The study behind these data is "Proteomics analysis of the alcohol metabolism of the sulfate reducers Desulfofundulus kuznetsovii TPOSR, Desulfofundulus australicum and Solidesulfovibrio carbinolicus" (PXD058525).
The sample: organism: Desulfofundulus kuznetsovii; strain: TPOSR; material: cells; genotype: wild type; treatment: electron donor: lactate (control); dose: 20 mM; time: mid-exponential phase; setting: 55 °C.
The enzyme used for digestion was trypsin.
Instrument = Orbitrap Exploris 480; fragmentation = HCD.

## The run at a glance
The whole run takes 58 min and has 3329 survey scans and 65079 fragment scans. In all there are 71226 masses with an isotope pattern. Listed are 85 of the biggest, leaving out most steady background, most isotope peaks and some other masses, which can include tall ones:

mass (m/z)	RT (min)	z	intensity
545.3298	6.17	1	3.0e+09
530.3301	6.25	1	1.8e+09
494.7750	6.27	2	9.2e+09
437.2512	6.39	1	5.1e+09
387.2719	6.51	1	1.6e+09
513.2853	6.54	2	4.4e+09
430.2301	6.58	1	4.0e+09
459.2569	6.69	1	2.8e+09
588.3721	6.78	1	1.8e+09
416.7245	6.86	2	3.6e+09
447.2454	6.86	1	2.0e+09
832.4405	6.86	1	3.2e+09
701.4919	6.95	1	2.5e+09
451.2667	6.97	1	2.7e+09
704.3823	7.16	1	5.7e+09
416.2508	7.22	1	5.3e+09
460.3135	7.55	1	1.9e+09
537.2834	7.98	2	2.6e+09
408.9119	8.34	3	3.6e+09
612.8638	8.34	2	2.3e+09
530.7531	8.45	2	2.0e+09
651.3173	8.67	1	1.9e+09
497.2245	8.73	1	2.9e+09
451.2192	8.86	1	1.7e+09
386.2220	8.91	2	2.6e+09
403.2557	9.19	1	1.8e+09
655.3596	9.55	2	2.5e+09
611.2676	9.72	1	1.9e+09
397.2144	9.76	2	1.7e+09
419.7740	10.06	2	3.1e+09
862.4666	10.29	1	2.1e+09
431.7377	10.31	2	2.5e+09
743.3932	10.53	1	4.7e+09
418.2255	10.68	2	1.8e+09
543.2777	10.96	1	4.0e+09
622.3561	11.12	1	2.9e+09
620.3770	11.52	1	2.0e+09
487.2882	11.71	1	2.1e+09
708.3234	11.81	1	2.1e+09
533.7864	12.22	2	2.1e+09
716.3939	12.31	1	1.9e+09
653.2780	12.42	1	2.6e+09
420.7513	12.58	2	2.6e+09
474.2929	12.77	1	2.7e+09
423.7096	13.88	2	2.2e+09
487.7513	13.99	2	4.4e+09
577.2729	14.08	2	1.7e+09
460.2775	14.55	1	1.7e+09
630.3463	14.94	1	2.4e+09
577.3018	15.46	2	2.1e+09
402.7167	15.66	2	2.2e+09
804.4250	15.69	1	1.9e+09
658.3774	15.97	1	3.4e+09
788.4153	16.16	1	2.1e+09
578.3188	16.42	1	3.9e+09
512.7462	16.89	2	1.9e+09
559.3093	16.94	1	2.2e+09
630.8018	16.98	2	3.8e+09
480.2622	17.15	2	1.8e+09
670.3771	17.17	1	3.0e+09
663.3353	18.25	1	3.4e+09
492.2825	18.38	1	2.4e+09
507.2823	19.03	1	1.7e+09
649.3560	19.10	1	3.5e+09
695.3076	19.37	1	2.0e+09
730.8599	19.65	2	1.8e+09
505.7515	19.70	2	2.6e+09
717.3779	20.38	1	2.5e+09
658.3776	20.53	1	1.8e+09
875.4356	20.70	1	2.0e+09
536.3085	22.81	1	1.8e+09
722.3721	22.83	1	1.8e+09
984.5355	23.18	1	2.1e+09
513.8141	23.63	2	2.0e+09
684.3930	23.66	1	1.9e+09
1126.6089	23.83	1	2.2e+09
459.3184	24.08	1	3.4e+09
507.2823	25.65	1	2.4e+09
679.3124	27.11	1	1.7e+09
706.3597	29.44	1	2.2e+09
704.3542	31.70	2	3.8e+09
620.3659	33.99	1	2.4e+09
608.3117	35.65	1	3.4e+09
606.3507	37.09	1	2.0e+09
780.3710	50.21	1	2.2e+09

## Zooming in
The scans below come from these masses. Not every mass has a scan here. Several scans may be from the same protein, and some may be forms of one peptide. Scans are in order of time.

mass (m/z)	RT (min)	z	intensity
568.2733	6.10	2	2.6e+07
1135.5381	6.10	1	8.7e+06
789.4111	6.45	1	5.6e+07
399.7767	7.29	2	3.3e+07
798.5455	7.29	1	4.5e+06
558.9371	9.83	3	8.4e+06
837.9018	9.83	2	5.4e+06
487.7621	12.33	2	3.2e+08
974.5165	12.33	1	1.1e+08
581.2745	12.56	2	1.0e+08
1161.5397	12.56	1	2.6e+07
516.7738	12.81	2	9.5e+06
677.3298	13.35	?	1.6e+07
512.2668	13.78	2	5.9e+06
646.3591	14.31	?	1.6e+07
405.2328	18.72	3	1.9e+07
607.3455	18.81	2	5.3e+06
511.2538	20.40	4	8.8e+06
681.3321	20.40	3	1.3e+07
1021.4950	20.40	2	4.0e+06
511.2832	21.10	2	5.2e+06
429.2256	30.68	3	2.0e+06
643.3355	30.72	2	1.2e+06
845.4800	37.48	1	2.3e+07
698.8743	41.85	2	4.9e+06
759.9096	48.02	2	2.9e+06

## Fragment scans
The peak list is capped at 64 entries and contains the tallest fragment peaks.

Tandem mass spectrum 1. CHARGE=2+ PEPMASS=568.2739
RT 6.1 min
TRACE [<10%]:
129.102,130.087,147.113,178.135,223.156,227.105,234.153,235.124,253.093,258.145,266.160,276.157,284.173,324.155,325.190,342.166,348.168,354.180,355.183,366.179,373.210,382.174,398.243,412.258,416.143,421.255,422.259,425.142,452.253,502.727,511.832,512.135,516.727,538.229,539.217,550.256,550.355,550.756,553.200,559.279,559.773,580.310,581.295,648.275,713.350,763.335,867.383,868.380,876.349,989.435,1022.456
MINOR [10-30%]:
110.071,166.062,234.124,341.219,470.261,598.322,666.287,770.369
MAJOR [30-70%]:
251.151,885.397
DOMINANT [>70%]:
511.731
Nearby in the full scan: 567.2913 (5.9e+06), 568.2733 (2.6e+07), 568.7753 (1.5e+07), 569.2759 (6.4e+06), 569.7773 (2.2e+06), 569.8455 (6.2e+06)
What each peak is: 110.071 (Imm-H); 129.102 (y1-H2O); 130.087 (y1-NH3); 147.113 (y1); 223.156 (a2); 227.105 (int(PE)); 251.151 (b2); 253.093 (int(HD)); 258.145 (y2-H2O); 276.157 (y2); 324.155 (int(PPE)); 348.168 (b3-H2O); 366.179 (b3); 373.210 (y3); 382.174 (b7++); 416.143 (int(DGDQ)); 425.142 (int(HDGD)); 452.253 (y4-H2O); 470.261 (y4); 502.727 (y9-H2O++); 511.731 (y9++); 538.229 (b5); 580.310 (y5-H2O); 581.295 (y5-NH3); 598.322 (y5); 648.275 (b6-H2O); 666.287 (b6); 713.350 (y6); 763.335 (b7); 770.369 (y7); 867.383 (y8-H2O); 885.397 (y8); 989.435 (b9); 1022.456 (y9)
Peptide matches:
1. IHDGDQPPEK, probability 0.99
Source protein: Rubredoxin-like domain-containing protein (SAMN02745219_03240, A0A1M6LTJ8, Desulfofundulus thermosubterraneus)

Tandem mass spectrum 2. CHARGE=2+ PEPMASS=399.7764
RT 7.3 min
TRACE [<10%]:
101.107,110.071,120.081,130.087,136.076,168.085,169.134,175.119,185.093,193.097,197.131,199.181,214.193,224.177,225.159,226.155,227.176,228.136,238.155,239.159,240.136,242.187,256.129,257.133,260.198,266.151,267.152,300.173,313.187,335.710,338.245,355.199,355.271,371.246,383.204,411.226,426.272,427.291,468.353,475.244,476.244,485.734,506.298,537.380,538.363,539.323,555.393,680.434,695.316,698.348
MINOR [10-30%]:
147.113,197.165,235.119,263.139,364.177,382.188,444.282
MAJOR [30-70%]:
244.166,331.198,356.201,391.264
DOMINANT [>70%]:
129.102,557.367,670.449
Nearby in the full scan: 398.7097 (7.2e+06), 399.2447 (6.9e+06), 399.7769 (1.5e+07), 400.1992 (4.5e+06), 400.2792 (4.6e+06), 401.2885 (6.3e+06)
What each peak is: 101.107 (a1); 129.102 (y1-H2O); 130.087 (y1-NH3); 147.113 (y1); 185.093 (int(SP)); 199.181 (int(II-CO)); 214.193 (a2); 224.177 (b2-H2O); 225.159 (b2-NH3); 226.155 (y2-H2O); 227.176 (int(II)); 242.187 (b2); 244.166 (y2); 313.187 (y3-H2O); 331.198 (y3); 338.245 (b3-NH3); 355.271 (b3); 391.264 (precursor-NH3++); 426.272 (y4-H2O); 427.291 (int(IIIS)); 444.282 (y4); 468.353 (b4); 537.380 (b5-H2O); 538.363 (b5-NH3); 555.393 (b5); 557.367 (y5); 670.449 (y6)
Peptide matches:
1. KIIISPK, probability 0.99
Source protein: RNA-binding protein KhpB (khpB, A0A1M6D2K9, Desulfofundulus thermosubterraneus)

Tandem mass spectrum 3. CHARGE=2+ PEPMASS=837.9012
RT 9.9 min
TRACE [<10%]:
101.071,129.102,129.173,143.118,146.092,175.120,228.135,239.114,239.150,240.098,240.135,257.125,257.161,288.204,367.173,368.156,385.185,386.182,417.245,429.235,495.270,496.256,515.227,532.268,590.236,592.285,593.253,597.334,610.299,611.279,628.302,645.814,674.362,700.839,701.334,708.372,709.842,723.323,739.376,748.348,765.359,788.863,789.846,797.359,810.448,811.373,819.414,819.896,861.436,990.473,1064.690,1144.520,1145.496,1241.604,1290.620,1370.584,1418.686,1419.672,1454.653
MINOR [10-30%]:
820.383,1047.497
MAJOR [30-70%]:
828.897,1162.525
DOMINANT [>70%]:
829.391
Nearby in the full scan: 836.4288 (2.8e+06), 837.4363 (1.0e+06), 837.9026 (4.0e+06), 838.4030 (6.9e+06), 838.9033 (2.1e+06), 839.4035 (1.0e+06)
What each peak is: 101.071 (a1); 175.120 (y1); 239.114 (b2-H2O); 240.098 (b2-NH3); 257.125 (b2); 257.161 (int(QK)); 288.204 (y2); 367.173 (b3-H2O); 368.156 (b3-NH3); 385.185 (b3); 417.245 (y3); 495.270 (b4-H2O); 496.256 (b4-NH3); 532.268 (y4); 610.299 (b5-H2O); 611.279 (b5-NH3); 628.302 (b5); 645.814 (y11++); 700.839 (y12-H2O++); 701.334 (y12-NH3++); 709.842 (y12++); 748.348 (y6); 765.359 (y13-NH3++); 828.897 (precursor-H2O++); 829.391 (precursor-NH3++); 861.436 (y7); 990.473 (y8); 1047.497 (y9); 1144.520 (y10-H2O); 1145.496 (y10-NH3); 1162.525 (y10); 1290.620 (y11); 1370.584 (b12-NH3); 1418.686 (y12)
Peptide matches:
1. QQQKN[Deamidated]GEISEDELR, probability 0.99
Source protein: Ribosome-recycling factor (frr, A0A1M6B384, Desulfofundulus thermosubterraneus)

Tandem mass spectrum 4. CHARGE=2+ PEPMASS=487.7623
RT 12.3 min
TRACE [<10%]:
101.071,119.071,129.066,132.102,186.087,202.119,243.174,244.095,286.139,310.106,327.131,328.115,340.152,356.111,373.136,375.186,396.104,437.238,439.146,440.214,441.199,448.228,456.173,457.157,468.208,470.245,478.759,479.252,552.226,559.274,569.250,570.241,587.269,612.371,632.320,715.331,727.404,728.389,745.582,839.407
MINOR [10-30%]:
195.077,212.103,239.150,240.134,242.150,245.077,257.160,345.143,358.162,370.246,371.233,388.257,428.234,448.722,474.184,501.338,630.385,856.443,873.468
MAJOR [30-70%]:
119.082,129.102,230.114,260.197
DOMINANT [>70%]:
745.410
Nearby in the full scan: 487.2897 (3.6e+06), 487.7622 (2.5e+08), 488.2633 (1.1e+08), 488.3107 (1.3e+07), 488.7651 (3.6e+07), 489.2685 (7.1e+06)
What each peak is: 101.071 (Imm-Q); 132.102 (y1); 202.119 (a2); 212.103 (b2-H2O); 230.114 (b2); 242.150 (int(IQ)); 243.174 (y2-NH3); 244.095 (int(QD)); 245.077 (int(DE)); 257.160 (int(QK)); 260.197 (y2); 327.131 (b3-H2O); 328.115 (b3-NH3); 340.152 (int(DEI-H2O)); 345.143 (b3); 358.162 (int(DEI)); 370.246 (y3-H2O); 371.233 (y3-NH3); 373.136 (int(QDE)); 388.257 (y3); 428.234 (y7-H2O++); 437.238 (y7++); 456.173 (b4-H2O); 457.157 (b4-NH3); 474.184 (b4); 478.759 (precursor-H2O++); 479.252 (precursor-NH3++); 501.338 (y4); 559.274 (a5); 570.241 (b5-NH3); 587.269 (b5); 612.371 (y5-H2O); 630.385 (y5); 715.331 (b6); 727.404 (y6-H2O); 728.389 (y6-NH3); 745.410 (y6); 856.443 (y7-NH3); 873.468 (y7)
Peptide matches:
1. TQDEIQKL, probability 0.99
Source protein: Ribosome-recycling factor (frr, A0A1M6B384, Desulfofundulus thermosubterraneus)

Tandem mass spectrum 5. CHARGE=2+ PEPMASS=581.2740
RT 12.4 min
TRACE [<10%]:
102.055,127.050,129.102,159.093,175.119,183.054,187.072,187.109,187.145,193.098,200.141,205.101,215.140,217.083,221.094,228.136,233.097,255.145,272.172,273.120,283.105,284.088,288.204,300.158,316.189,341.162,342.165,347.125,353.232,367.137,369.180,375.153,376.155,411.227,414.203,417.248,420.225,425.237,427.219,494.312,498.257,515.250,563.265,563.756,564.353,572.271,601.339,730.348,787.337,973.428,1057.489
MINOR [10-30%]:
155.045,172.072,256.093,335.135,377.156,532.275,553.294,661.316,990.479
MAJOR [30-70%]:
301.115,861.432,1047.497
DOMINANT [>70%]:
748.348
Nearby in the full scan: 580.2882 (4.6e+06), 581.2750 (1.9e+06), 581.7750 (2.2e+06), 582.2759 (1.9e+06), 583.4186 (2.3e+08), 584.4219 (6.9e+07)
Compared with scan 3, this peptide measures about 513.25 Da lighter. The peaks in common include scan 3's y1, y2, y3, y4, y6, y7, y8 and y9.
What each peak is: 102.055 (Imm-E); 155.045 (b2-NH3); 172.072 (b2); 175.119 (y1); 187.072 (int(GE)); 217.083 (int(SE)); 273.120 (a3); 283.105 (b3-H2O); 284.088 (b3-NH3); 288.204 (y2); 300.158 (int(GEI)); 301.115 (b3); 414.203 (b4); 417.248 (y3); 515.250 (y4-NH3); 532.275 (y4); 572.271 (precursor-H2O++); 661.316 (y5); 748.348 (y6); 861.432 (y7); 990.479 (y8); 1047.497 (y9)
Peptide matches:
1. NGEISEDELR, probability 0.99
Source protein: Ribosome-recycling factor (frr, A0A1M6B384, Desulfofundulus thermosubterraneus)

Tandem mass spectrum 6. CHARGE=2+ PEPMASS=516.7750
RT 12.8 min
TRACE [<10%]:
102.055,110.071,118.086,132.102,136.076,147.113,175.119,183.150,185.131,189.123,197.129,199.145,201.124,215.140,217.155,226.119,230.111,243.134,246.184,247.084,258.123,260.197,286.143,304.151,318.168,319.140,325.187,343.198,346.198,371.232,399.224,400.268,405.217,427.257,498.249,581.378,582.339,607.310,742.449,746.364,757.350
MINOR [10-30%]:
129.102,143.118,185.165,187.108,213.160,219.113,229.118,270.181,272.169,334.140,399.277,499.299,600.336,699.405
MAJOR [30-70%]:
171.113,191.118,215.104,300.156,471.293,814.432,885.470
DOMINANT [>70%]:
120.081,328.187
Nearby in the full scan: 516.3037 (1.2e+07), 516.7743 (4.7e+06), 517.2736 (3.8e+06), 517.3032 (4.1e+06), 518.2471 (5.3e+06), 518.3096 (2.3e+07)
What each peak is: 102.055 (Imm-E); 120.081 (Imm-F); 129.102 (y1-H2O); 147.113 (y1); 191.118 (a2); 219.113 (b2); 246.184 (y2); 286.143 (int(ADV)); 325.187 (int(PQV)); 334.140 (b3); 471.293 (y4); 600.336 (y5); 699.405 (y6); 814.432 (y7); 885.470 (y8)
Peptide matches:
1. FADVEPQVK, probability 0.99
Source protein: Formiminotetrahydrofolate cyclodeaminase (SAMN02745219_02209, A0A1M6I5P9, Desulfofundulus thermosubterraneus)

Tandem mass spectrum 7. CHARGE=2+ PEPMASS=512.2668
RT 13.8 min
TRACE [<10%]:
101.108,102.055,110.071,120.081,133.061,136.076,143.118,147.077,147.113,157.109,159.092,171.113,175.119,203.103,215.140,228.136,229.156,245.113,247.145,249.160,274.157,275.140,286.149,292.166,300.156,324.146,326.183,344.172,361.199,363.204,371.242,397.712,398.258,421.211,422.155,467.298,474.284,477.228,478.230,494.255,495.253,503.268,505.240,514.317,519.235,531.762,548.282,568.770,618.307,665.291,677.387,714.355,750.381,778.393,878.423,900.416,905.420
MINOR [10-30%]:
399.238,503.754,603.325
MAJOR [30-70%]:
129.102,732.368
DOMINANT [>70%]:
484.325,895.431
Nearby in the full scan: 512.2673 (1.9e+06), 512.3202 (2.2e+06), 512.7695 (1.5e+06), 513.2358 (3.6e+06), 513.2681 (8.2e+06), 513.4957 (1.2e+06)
What each peak is: 101.108 (a1); 102.055 (Imm-E); 136.076 (Imm-Y); 157.109 (y1-H2O); 159.092 (Imm-W); 175.119 (y1); 274.157 (b2-H2O); 275.140 (b2-NH3); 292.166 (b2); 344.172 (y2-NH3); 361.199 (y2); 421.211 (b3); 422.155 (int(YEE)); 474.284 (y3); 503.754 (precursor-NH3++); 603.325 (y4); 714.355 (y5-H2O); 732.368 (y5); 895.431 (y6)
Peptide matches:
1. KYEEIWR, probability 0.98
Source protein: Ribosomal RNA small subunit methyltransferase I (rsmI, A0A1M6HV64, Desulfofundulus thermosubterraneus)

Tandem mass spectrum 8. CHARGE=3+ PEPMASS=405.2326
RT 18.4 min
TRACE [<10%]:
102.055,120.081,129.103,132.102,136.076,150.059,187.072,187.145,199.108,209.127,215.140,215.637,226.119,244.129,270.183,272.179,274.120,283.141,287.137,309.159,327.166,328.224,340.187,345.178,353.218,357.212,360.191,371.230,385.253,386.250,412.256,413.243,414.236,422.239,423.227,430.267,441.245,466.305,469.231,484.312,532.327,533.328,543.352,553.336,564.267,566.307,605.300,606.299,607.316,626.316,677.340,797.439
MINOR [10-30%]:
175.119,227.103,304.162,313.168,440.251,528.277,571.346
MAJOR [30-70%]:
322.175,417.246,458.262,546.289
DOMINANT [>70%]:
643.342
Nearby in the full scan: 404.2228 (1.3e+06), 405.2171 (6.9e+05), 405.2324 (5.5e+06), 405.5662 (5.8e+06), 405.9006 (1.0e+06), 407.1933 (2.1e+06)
What each peak is: 102.055 (Imm-E); 175.119 (y1); 187.145 (int(TI-CO)); 209.127 (y3++); 215.140 (int(TI)); 226.119 (b2-H2O); 227.103 (b2-NH3); 244.129 (b2); 287.137 (y2-NH3); 304.162 (y2); 313.168 (y5-H2O++); 322.175 (y5++); 327.166 (b3-H2O); 328.224 (int(TIL)); 340.187 (int(LPE)); 345.178 (b3); 417.246 (y3); 430.267 (a4); 440.251 (b4-H2O); 458.262 (b4); 469.231 (int(PEIE)); 528.277 (y4-H2O); 543.352 (a5); 546.289 (y4); 553.336 (b5-H2O); 571.346 (b5); 626.316 (y5-NH3); 643.342 (y5); 797.439 (b7)
Peptide matches:
1. DKTILPEIER, probability 0.99
Source protein: Ribosome-recycling factor (frr, A0A1M6B384, Desulfofundulus thermosubterraneus)

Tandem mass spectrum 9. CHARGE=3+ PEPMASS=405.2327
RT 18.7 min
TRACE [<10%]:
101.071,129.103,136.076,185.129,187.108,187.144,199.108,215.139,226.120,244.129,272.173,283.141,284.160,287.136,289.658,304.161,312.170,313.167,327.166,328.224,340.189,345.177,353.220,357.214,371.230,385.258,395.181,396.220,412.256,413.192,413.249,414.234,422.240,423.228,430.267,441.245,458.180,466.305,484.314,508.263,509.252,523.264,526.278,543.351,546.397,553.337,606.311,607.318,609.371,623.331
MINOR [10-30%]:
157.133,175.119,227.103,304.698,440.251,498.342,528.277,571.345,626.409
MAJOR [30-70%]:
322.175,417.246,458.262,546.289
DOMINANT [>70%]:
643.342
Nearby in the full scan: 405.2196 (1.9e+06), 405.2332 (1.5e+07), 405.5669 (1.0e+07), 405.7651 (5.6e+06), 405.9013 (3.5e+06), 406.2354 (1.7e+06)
The same precursor as scan 8 and at about the same time. The peaks in common include that scan's b4, b5, y1, y2, y3, y4, y5 and y5++.
What each peak is: 175.119 (y1); 187.144 (int(TI-CO)); 215.139 (int(TI)); 226.120 (b2-H2O); 227.103 (b2-NH3); 244.129 (b2); 287.136 (y2-NH3); 304.161 (y2); 313.167 (y5-H2O++); 322.175 (y5++); 327.166 (b3-H2O); 328.224 (int(TIL)); 340.189 (int(LPE)); 345.177 (b3); 417.246 (y3); 430.267 (a4); 440.251 (b4-H2O); 458.262 (b4); 528.277 (y4-H2O); 543.351 (a5); 546.289 (y4); 553.337 (b5-H2O); 571.345 (b5); 643.342 (y5)
Peptide matches:
1. DKTILPEIER, probability 0.99
Source protein: Ribosome-recycling factor (frr, A0A1M6B384, Desulfofundulus thermosubterraneus)

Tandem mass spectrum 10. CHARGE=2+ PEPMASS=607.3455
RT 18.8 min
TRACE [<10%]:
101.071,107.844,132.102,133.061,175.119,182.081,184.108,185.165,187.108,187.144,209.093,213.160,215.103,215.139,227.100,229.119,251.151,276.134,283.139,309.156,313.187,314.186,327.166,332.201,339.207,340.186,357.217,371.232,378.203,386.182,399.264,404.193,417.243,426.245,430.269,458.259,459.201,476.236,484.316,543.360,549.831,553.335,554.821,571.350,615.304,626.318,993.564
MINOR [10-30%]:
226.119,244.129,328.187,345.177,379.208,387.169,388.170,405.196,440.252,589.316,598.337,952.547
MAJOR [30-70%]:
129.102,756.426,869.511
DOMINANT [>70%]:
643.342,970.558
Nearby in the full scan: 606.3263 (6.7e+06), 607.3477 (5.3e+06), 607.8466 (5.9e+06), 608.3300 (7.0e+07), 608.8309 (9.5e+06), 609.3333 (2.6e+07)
Same neutral mass as scan 9, at another charge and at about the same time. The peaks in common include that scan's b2, b3, b4, b5, y1, y3 and y5.
What each peak is: 175.119 (y1); 187.144 (int(TI-CO)); 215.139 (int(TI)); 226.119 (b2-H2O); 227.100 (b2-NH3); 244.129 (b2); 327.166 (b3-H2O); 340.186 (int(LPE)); 345.177 (b3); 417.243 (y3); 430.269 (a4); 440.252 (b4-H2O); 458.259 (b4); 549.831 (y9++); 553.335 (b5-H2O); 571.350 (b5); 598.337 (precursor-H2O++); 626.318 (y5-NH3); 643.342 (y5); 756.426 (y6); 869.511 (y7); 952.547 (y8-H2O); 970.558 (y8)
Peptide matches:
1. DKTILPEIER, probability 0.99
Source protein: Ribosome-recycling factor (frr, A0A1M6B384, Desulfofundulus thermosubterraneus)

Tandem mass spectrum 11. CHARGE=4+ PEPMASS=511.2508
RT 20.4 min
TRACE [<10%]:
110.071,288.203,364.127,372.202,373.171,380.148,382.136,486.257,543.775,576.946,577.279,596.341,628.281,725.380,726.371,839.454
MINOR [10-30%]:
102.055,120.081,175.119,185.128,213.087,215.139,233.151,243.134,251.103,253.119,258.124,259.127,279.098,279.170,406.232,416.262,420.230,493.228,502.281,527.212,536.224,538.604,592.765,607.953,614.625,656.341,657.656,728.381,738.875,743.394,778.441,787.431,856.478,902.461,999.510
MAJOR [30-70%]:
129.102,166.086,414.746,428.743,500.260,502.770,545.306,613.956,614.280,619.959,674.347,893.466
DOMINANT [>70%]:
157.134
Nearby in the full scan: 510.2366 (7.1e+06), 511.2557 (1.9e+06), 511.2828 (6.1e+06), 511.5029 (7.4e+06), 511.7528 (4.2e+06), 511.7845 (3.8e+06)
What each peak is: 102.055 (Imm-E); 110.071 (Imm-H); 120.081 (Imm-F); 157.134 (a2); 175.119 (y1); 185.128 (b2); 288.203 (y2); 364.127 (int(EDH-H2O)); 382.136 (int(EDH)); 416.262 (y3); 500.260 (y8++); 538.604 (y13+++); 543.775 (y9++); 545.306 (y4); 576.946 (y14+++); 577.279 (y14+++ isotope); 619.959 (y15+++); 628.281 (b11++); 656.341 (y5-H2O); 657.656 (y16+++); 674.347 (y5); 738.875 (y12++); 787.431 (y6); 902.461 (y7); 999.510 (y8)
Peptide matches:
1. AIEDHFDKSPDLEEQLR, probability 0.99
Source protein: UTP--glucose-1-phosphate uridylyltransferase (SAMN02745219_02181, A0A1M6I1H1, Desulfofundulus thermosubterraneus)

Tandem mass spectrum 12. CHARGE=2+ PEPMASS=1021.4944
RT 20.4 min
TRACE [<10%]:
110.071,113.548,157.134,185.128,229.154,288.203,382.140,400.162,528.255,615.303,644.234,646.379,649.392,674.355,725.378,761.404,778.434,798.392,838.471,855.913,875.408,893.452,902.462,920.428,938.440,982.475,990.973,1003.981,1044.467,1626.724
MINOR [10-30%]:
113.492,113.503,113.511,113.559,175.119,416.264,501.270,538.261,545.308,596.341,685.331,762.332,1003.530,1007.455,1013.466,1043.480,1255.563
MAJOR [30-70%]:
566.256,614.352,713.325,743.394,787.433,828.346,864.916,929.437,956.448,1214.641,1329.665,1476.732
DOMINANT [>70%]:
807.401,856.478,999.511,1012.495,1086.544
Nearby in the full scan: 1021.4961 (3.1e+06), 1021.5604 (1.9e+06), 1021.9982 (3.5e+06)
Same neutral mass as scan 11, in a different charge state and at about the same time. Shared peaks include scan 11's y1, y2, y3, y4, y5, y6, y7 and y8.
What each peak is: 110.071 (Imm-H); 157.134 (a2); 175.119 (y1); 185.128 (b2); 288.203 (y2); 400.162 (int(DHF)); 416.264 (y3); 528.255 (int(HFDK)); 538.261 (a5); 545.308 (y4); 566.256 (b5); 674.355 (y5); 685.331 (a6); 713.325 (b6); 787.433 (y6); 798.392 (y13-H2O++); 807.401 (y13++); 828.346 (b7); 855.913 (y14-H2O++); 864.916 (y14++); 902.462 (y7); 920.428 (y15-H2O++); 929.437 (y15++); 938.440 (b8-H2O); 956.448 (b8); 999.511 (y8); 1012.495 (precursor-H2O++); 1043.480 (b9); 1086.544 (y9); 1214.641 (y10); 1255.563 (b11); 1329.665 (y11); 1476.732 (y12); 1626.724 (b14)
Peptide matches:
1. AIEDHFDKSPDLEEQLR, probability 0.99
Source protein: UTP--glucose-1-phosphate uridylyltransferase (SAMN02745219_02181, A0A1M6I1H1, Desulfofundulus thermosubterraneus)

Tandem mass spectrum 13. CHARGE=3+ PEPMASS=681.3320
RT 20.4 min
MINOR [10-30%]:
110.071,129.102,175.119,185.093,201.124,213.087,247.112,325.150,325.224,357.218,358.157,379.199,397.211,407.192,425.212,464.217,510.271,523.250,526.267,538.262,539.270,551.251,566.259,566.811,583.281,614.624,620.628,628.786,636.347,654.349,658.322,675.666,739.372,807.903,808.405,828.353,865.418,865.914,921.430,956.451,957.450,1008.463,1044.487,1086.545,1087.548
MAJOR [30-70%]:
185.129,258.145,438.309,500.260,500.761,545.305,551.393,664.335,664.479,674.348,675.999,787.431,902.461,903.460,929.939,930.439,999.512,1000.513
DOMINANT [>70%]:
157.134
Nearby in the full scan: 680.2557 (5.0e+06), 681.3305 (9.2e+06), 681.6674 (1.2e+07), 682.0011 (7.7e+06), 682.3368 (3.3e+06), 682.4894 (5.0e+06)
The same neutral mass as scan 11, at another charge and at about the same time. Recurring here: scan 11's b2, y1, y4, y5, y6, y7, y8 and y8++.
What each peak is: 110.071 (Imm-H); 157.134 (a2); 175.119 (y1); 185.129 (b2); 500.260 (y8++); 538.262 (a5); 545.305 (y4); 566.259 (b5); 674.348 (y5); 787.431 (y6); 828.353 (b7); 902.461 (y7); 956.451 (b8); 999.512 (y8); 1086.545 (y9); 1087.548 (y9 isotope)
Peptide matches:
1. AIEDHFDKSPDLEEQLR, probability 0.99
Source protein: UTP--glucose-1-phosphate uridylyltransferase (SAMN02745219_02181, A0A1M6I1H1, Desulfofundulus thermosubterraneus)

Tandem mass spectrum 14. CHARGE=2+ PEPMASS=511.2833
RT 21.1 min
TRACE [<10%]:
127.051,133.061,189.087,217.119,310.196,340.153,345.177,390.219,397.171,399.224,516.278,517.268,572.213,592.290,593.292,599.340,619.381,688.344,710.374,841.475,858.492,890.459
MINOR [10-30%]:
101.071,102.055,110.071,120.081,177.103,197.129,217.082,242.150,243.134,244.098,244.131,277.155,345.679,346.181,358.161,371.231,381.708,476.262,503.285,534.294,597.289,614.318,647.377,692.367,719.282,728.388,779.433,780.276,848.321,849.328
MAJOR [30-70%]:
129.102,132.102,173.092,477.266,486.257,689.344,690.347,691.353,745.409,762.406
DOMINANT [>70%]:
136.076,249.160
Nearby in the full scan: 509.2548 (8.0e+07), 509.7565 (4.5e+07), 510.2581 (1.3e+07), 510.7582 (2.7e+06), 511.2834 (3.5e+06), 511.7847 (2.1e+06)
What each peak is: 101.071 (Imm-Q); 102.055 (Imm-E); 132.102 (y1); 136.076 (Imm-Y); 242.150 (y2-H2O); 243.134 (y2-NH3); 249.160 (a2); 277.155 (b2); 358.161 (y3-NH3); 371.231 (int(IKE)); 381.708 (b6++); 486.257 (int(KEID)); 516.278 (b4-H2O); 517.268 (b4-NH3); 534.294 (b4); 619.381 (a5); 647.377 (b5); 728.388 (y6-NH3); 745.409 (y6); 762.406 (b6); 841.475 (y7-NH3); 858.492 (y7); 890.459 (b7)
Peptide matches:
1. YIKEIDQL, probability 0.99
Source protein: Ribosome-recycling factor (frr, A0A1M6B384, Desulfofundulus thermosubterraneus)

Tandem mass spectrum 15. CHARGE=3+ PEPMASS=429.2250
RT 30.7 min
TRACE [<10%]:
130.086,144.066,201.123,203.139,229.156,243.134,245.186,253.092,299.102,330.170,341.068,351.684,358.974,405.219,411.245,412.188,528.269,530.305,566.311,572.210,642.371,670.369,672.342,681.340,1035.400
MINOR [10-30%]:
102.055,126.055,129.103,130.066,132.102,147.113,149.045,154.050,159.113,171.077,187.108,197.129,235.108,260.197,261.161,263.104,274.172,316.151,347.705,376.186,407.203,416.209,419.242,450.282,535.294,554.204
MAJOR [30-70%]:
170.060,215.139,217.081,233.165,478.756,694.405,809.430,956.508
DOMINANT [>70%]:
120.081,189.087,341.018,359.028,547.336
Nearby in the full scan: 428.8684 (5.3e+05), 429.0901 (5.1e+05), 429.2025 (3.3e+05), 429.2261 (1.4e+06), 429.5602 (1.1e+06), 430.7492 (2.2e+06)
What each peak is: 102.055 (Imm-E); 120.081 (Imm-F); 129.103 (y1-H2O); 130.086 (y1-NH3); 147.113 (y1); 189.087 (a2); 215.139 (int(EI-CO)); 217.081 (b2); 233.165 (int(IF-CO)); 235.108 (int(FD-CO)); 243.134 (int(EI)); 261.161 (int(IF)); 263.104 (int(FD)); 274.172 (y4++); 330.170 (b3); 347.705 (y5++); 376.186 (int(IFD)); 405.219 (y6++); 450.282 (y3); 478.756 (y7++); 530.305 (y4-NH3); 535.294 (y8++); 547.336 (y4); 694.405 (y5); 809.430 (y6); 956.508 (y7)
Peptide matches:
1. SEIFDFPFRK, probability 0.99
Source protein: Formiminotetrahydrofolate cyclodeaminase (SAMN02745219_02209, A0A1M6I5P9, Desulfofundulus thermosubterraneus)

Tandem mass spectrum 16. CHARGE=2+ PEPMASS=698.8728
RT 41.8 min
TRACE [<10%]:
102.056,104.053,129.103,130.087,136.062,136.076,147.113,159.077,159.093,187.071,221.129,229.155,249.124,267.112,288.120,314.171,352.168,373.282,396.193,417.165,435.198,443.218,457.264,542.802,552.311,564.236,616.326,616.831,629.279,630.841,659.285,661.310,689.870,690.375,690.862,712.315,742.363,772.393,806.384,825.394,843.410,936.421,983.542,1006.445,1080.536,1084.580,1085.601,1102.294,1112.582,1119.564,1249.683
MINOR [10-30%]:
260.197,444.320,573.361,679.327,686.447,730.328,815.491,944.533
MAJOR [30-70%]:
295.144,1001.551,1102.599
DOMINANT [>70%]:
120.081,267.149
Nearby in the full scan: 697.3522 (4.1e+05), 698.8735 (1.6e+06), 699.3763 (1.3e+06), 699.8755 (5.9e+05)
What each peak is: 102.056 (Imm-E); 120.081 (Imm-F); 129.103 (y1-H2O); 130.087 (y1-NH3); 147.113 (y1); 159.077 (int(TG)); 187.071 (int(GE)); 221.129 (int(FT-CO)); 249.124 (int(FT)); 260.197 (y2); 267.149 (a2); 288.120 (int(TGE)); 295.144 (b2); 314.171 (int(IEA)); 373.282 (y3); 396.193 (b3); 417.165 (int(TGEE)); 443.218 (int(EIEA)); 444.320 (y4); 542.802 (y10-H2O++); 573.361 (y5); 616.831 (y11-NH3++); 686.447 (y6); 689.870 (precursor-H2O++); 690.375 (precursor-H2O++ isotope); 815.491 (y7); 944.533 (y8); 983.542 (y9-H2O); 1001.551 (y9); 1006.445 (b9-H2O); 1102.599 (y10)
Peptide matches:
1. FFTGEEIEAILK, probability 0.99
Source protein: Aspartate--tRNA(Asp/Asn) ligase (aspS, A0A1M4Y7V6, Desulfofundulus australicus)

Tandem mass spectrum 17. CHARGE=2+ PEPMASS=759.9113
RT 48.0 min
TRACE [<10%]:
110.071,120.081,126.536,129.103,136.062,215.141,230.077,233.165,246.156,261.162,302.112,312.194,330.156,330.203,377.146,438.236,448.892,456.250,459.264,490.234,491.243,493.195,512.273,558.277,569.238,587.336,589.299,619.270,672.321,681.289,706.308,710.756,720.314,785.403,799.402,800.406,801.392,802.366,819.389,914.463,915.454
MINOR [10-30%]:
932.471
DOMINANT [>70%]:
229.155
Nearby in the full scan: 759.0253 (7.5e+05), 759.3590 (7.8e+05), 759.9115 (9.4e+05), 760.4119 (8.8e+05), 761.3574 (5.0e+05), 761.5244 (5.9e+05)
What each peak is: no ion series assigned
Peptide matches: unidentified

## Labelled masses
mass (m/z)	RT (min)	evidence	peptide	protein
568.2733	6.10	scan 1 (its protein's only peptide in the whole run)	IHDGDQPPEK	Rubredoxin-like domain-containing protein (A0A1M6LTJ8) (rests on one peptide)
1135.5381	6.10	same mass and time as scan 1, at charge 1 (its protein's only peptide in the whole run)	IHDGDQPPEK	Rubredoxin-like domain-containing protein (A0A1M6LTJ8) (rests on one peptide)
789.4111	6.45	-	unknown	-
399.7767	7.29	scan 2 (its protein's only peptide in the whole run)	KIIISPK	khpB (rests on one peptide)
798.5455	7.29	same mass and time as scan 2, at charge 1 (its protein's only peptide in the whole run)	KIIISPK	khpB (rests on one peptide)
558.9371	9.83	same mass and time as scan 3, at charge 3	QQQKN[Deamidated]GEISEDELR	frr
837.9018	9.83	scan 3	QQQKN[Deamidated]GEISEDELR	frr
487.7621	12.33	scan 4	TQDEIQKL	frr
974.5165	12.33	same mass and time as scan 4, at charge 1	TQDEIQKL	frr
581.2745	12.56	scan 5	NGEISEDELR	frr
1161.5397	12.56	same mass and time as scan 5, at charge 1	NGEISEDELR	frr
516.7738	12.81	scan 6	FADVEPQVK	Formiminotetrahydrofolate cyclodeaminase (A0A1M6I5P9)
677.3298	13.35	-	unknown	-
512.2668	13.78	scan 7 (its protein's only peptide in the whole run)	KYEEIWR	rsmI (rests on one peptide)
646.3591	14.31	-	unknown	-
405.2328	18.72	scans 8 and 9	DKTILPEIER	frr
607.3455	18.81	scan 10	DKTILPEIER	frr
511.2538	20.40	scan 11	AIEDHFDKSPDLEEQLR	UTP--glucose-1-phosphate uridylyltransferase (A0A1M6I1H1)
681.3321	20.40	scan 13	AIEDHFDKSPDLEEQLR	UTP--glucose-1-phosphate uridylyltransferase (A0A1M6I1H1)
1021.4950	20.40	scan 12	AIEDHFDKSPDLEEQLR	UTP--glucose-1-phosphate uridylyltransferase (A0A1M6I1H1)
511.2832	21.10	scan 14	YIKEIDQL	frr
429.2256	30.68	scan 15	SEIFDFPFRK	Formiminotetrahydrofolate cyclodeaminase (A0A1M6I5P9)
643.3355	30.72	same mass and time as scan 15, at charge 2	SEIFDFPFRK	Formiminotetrahydrofolate cyclodeaminase (A0A1M6I5P9)
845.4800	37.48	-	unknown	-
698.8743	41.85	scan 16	FFTGEEIEAILK	aspS
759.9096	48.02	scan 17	unknown	-

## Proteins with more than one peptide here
- Scans 3, 4, 5, 8, 9, 10 and 14: 5 peptides of Ribosome-recycling factor (frr, A0A1M6B384, Desulfofundulus thermosubterraneus). These scans cover residues 72-81, 142-155, 157-164 and 168-175 of its 186 residues.
- Scans 6 and 15: 2 peptides of Formiminotetrahydrofolate cyclodeaminase (SAMN02745219_02209, A0A1M6I5P9, Desulfofundulus thermosubterraneus). These scans cover residues 2-11 and 53-61 of its 210 residues.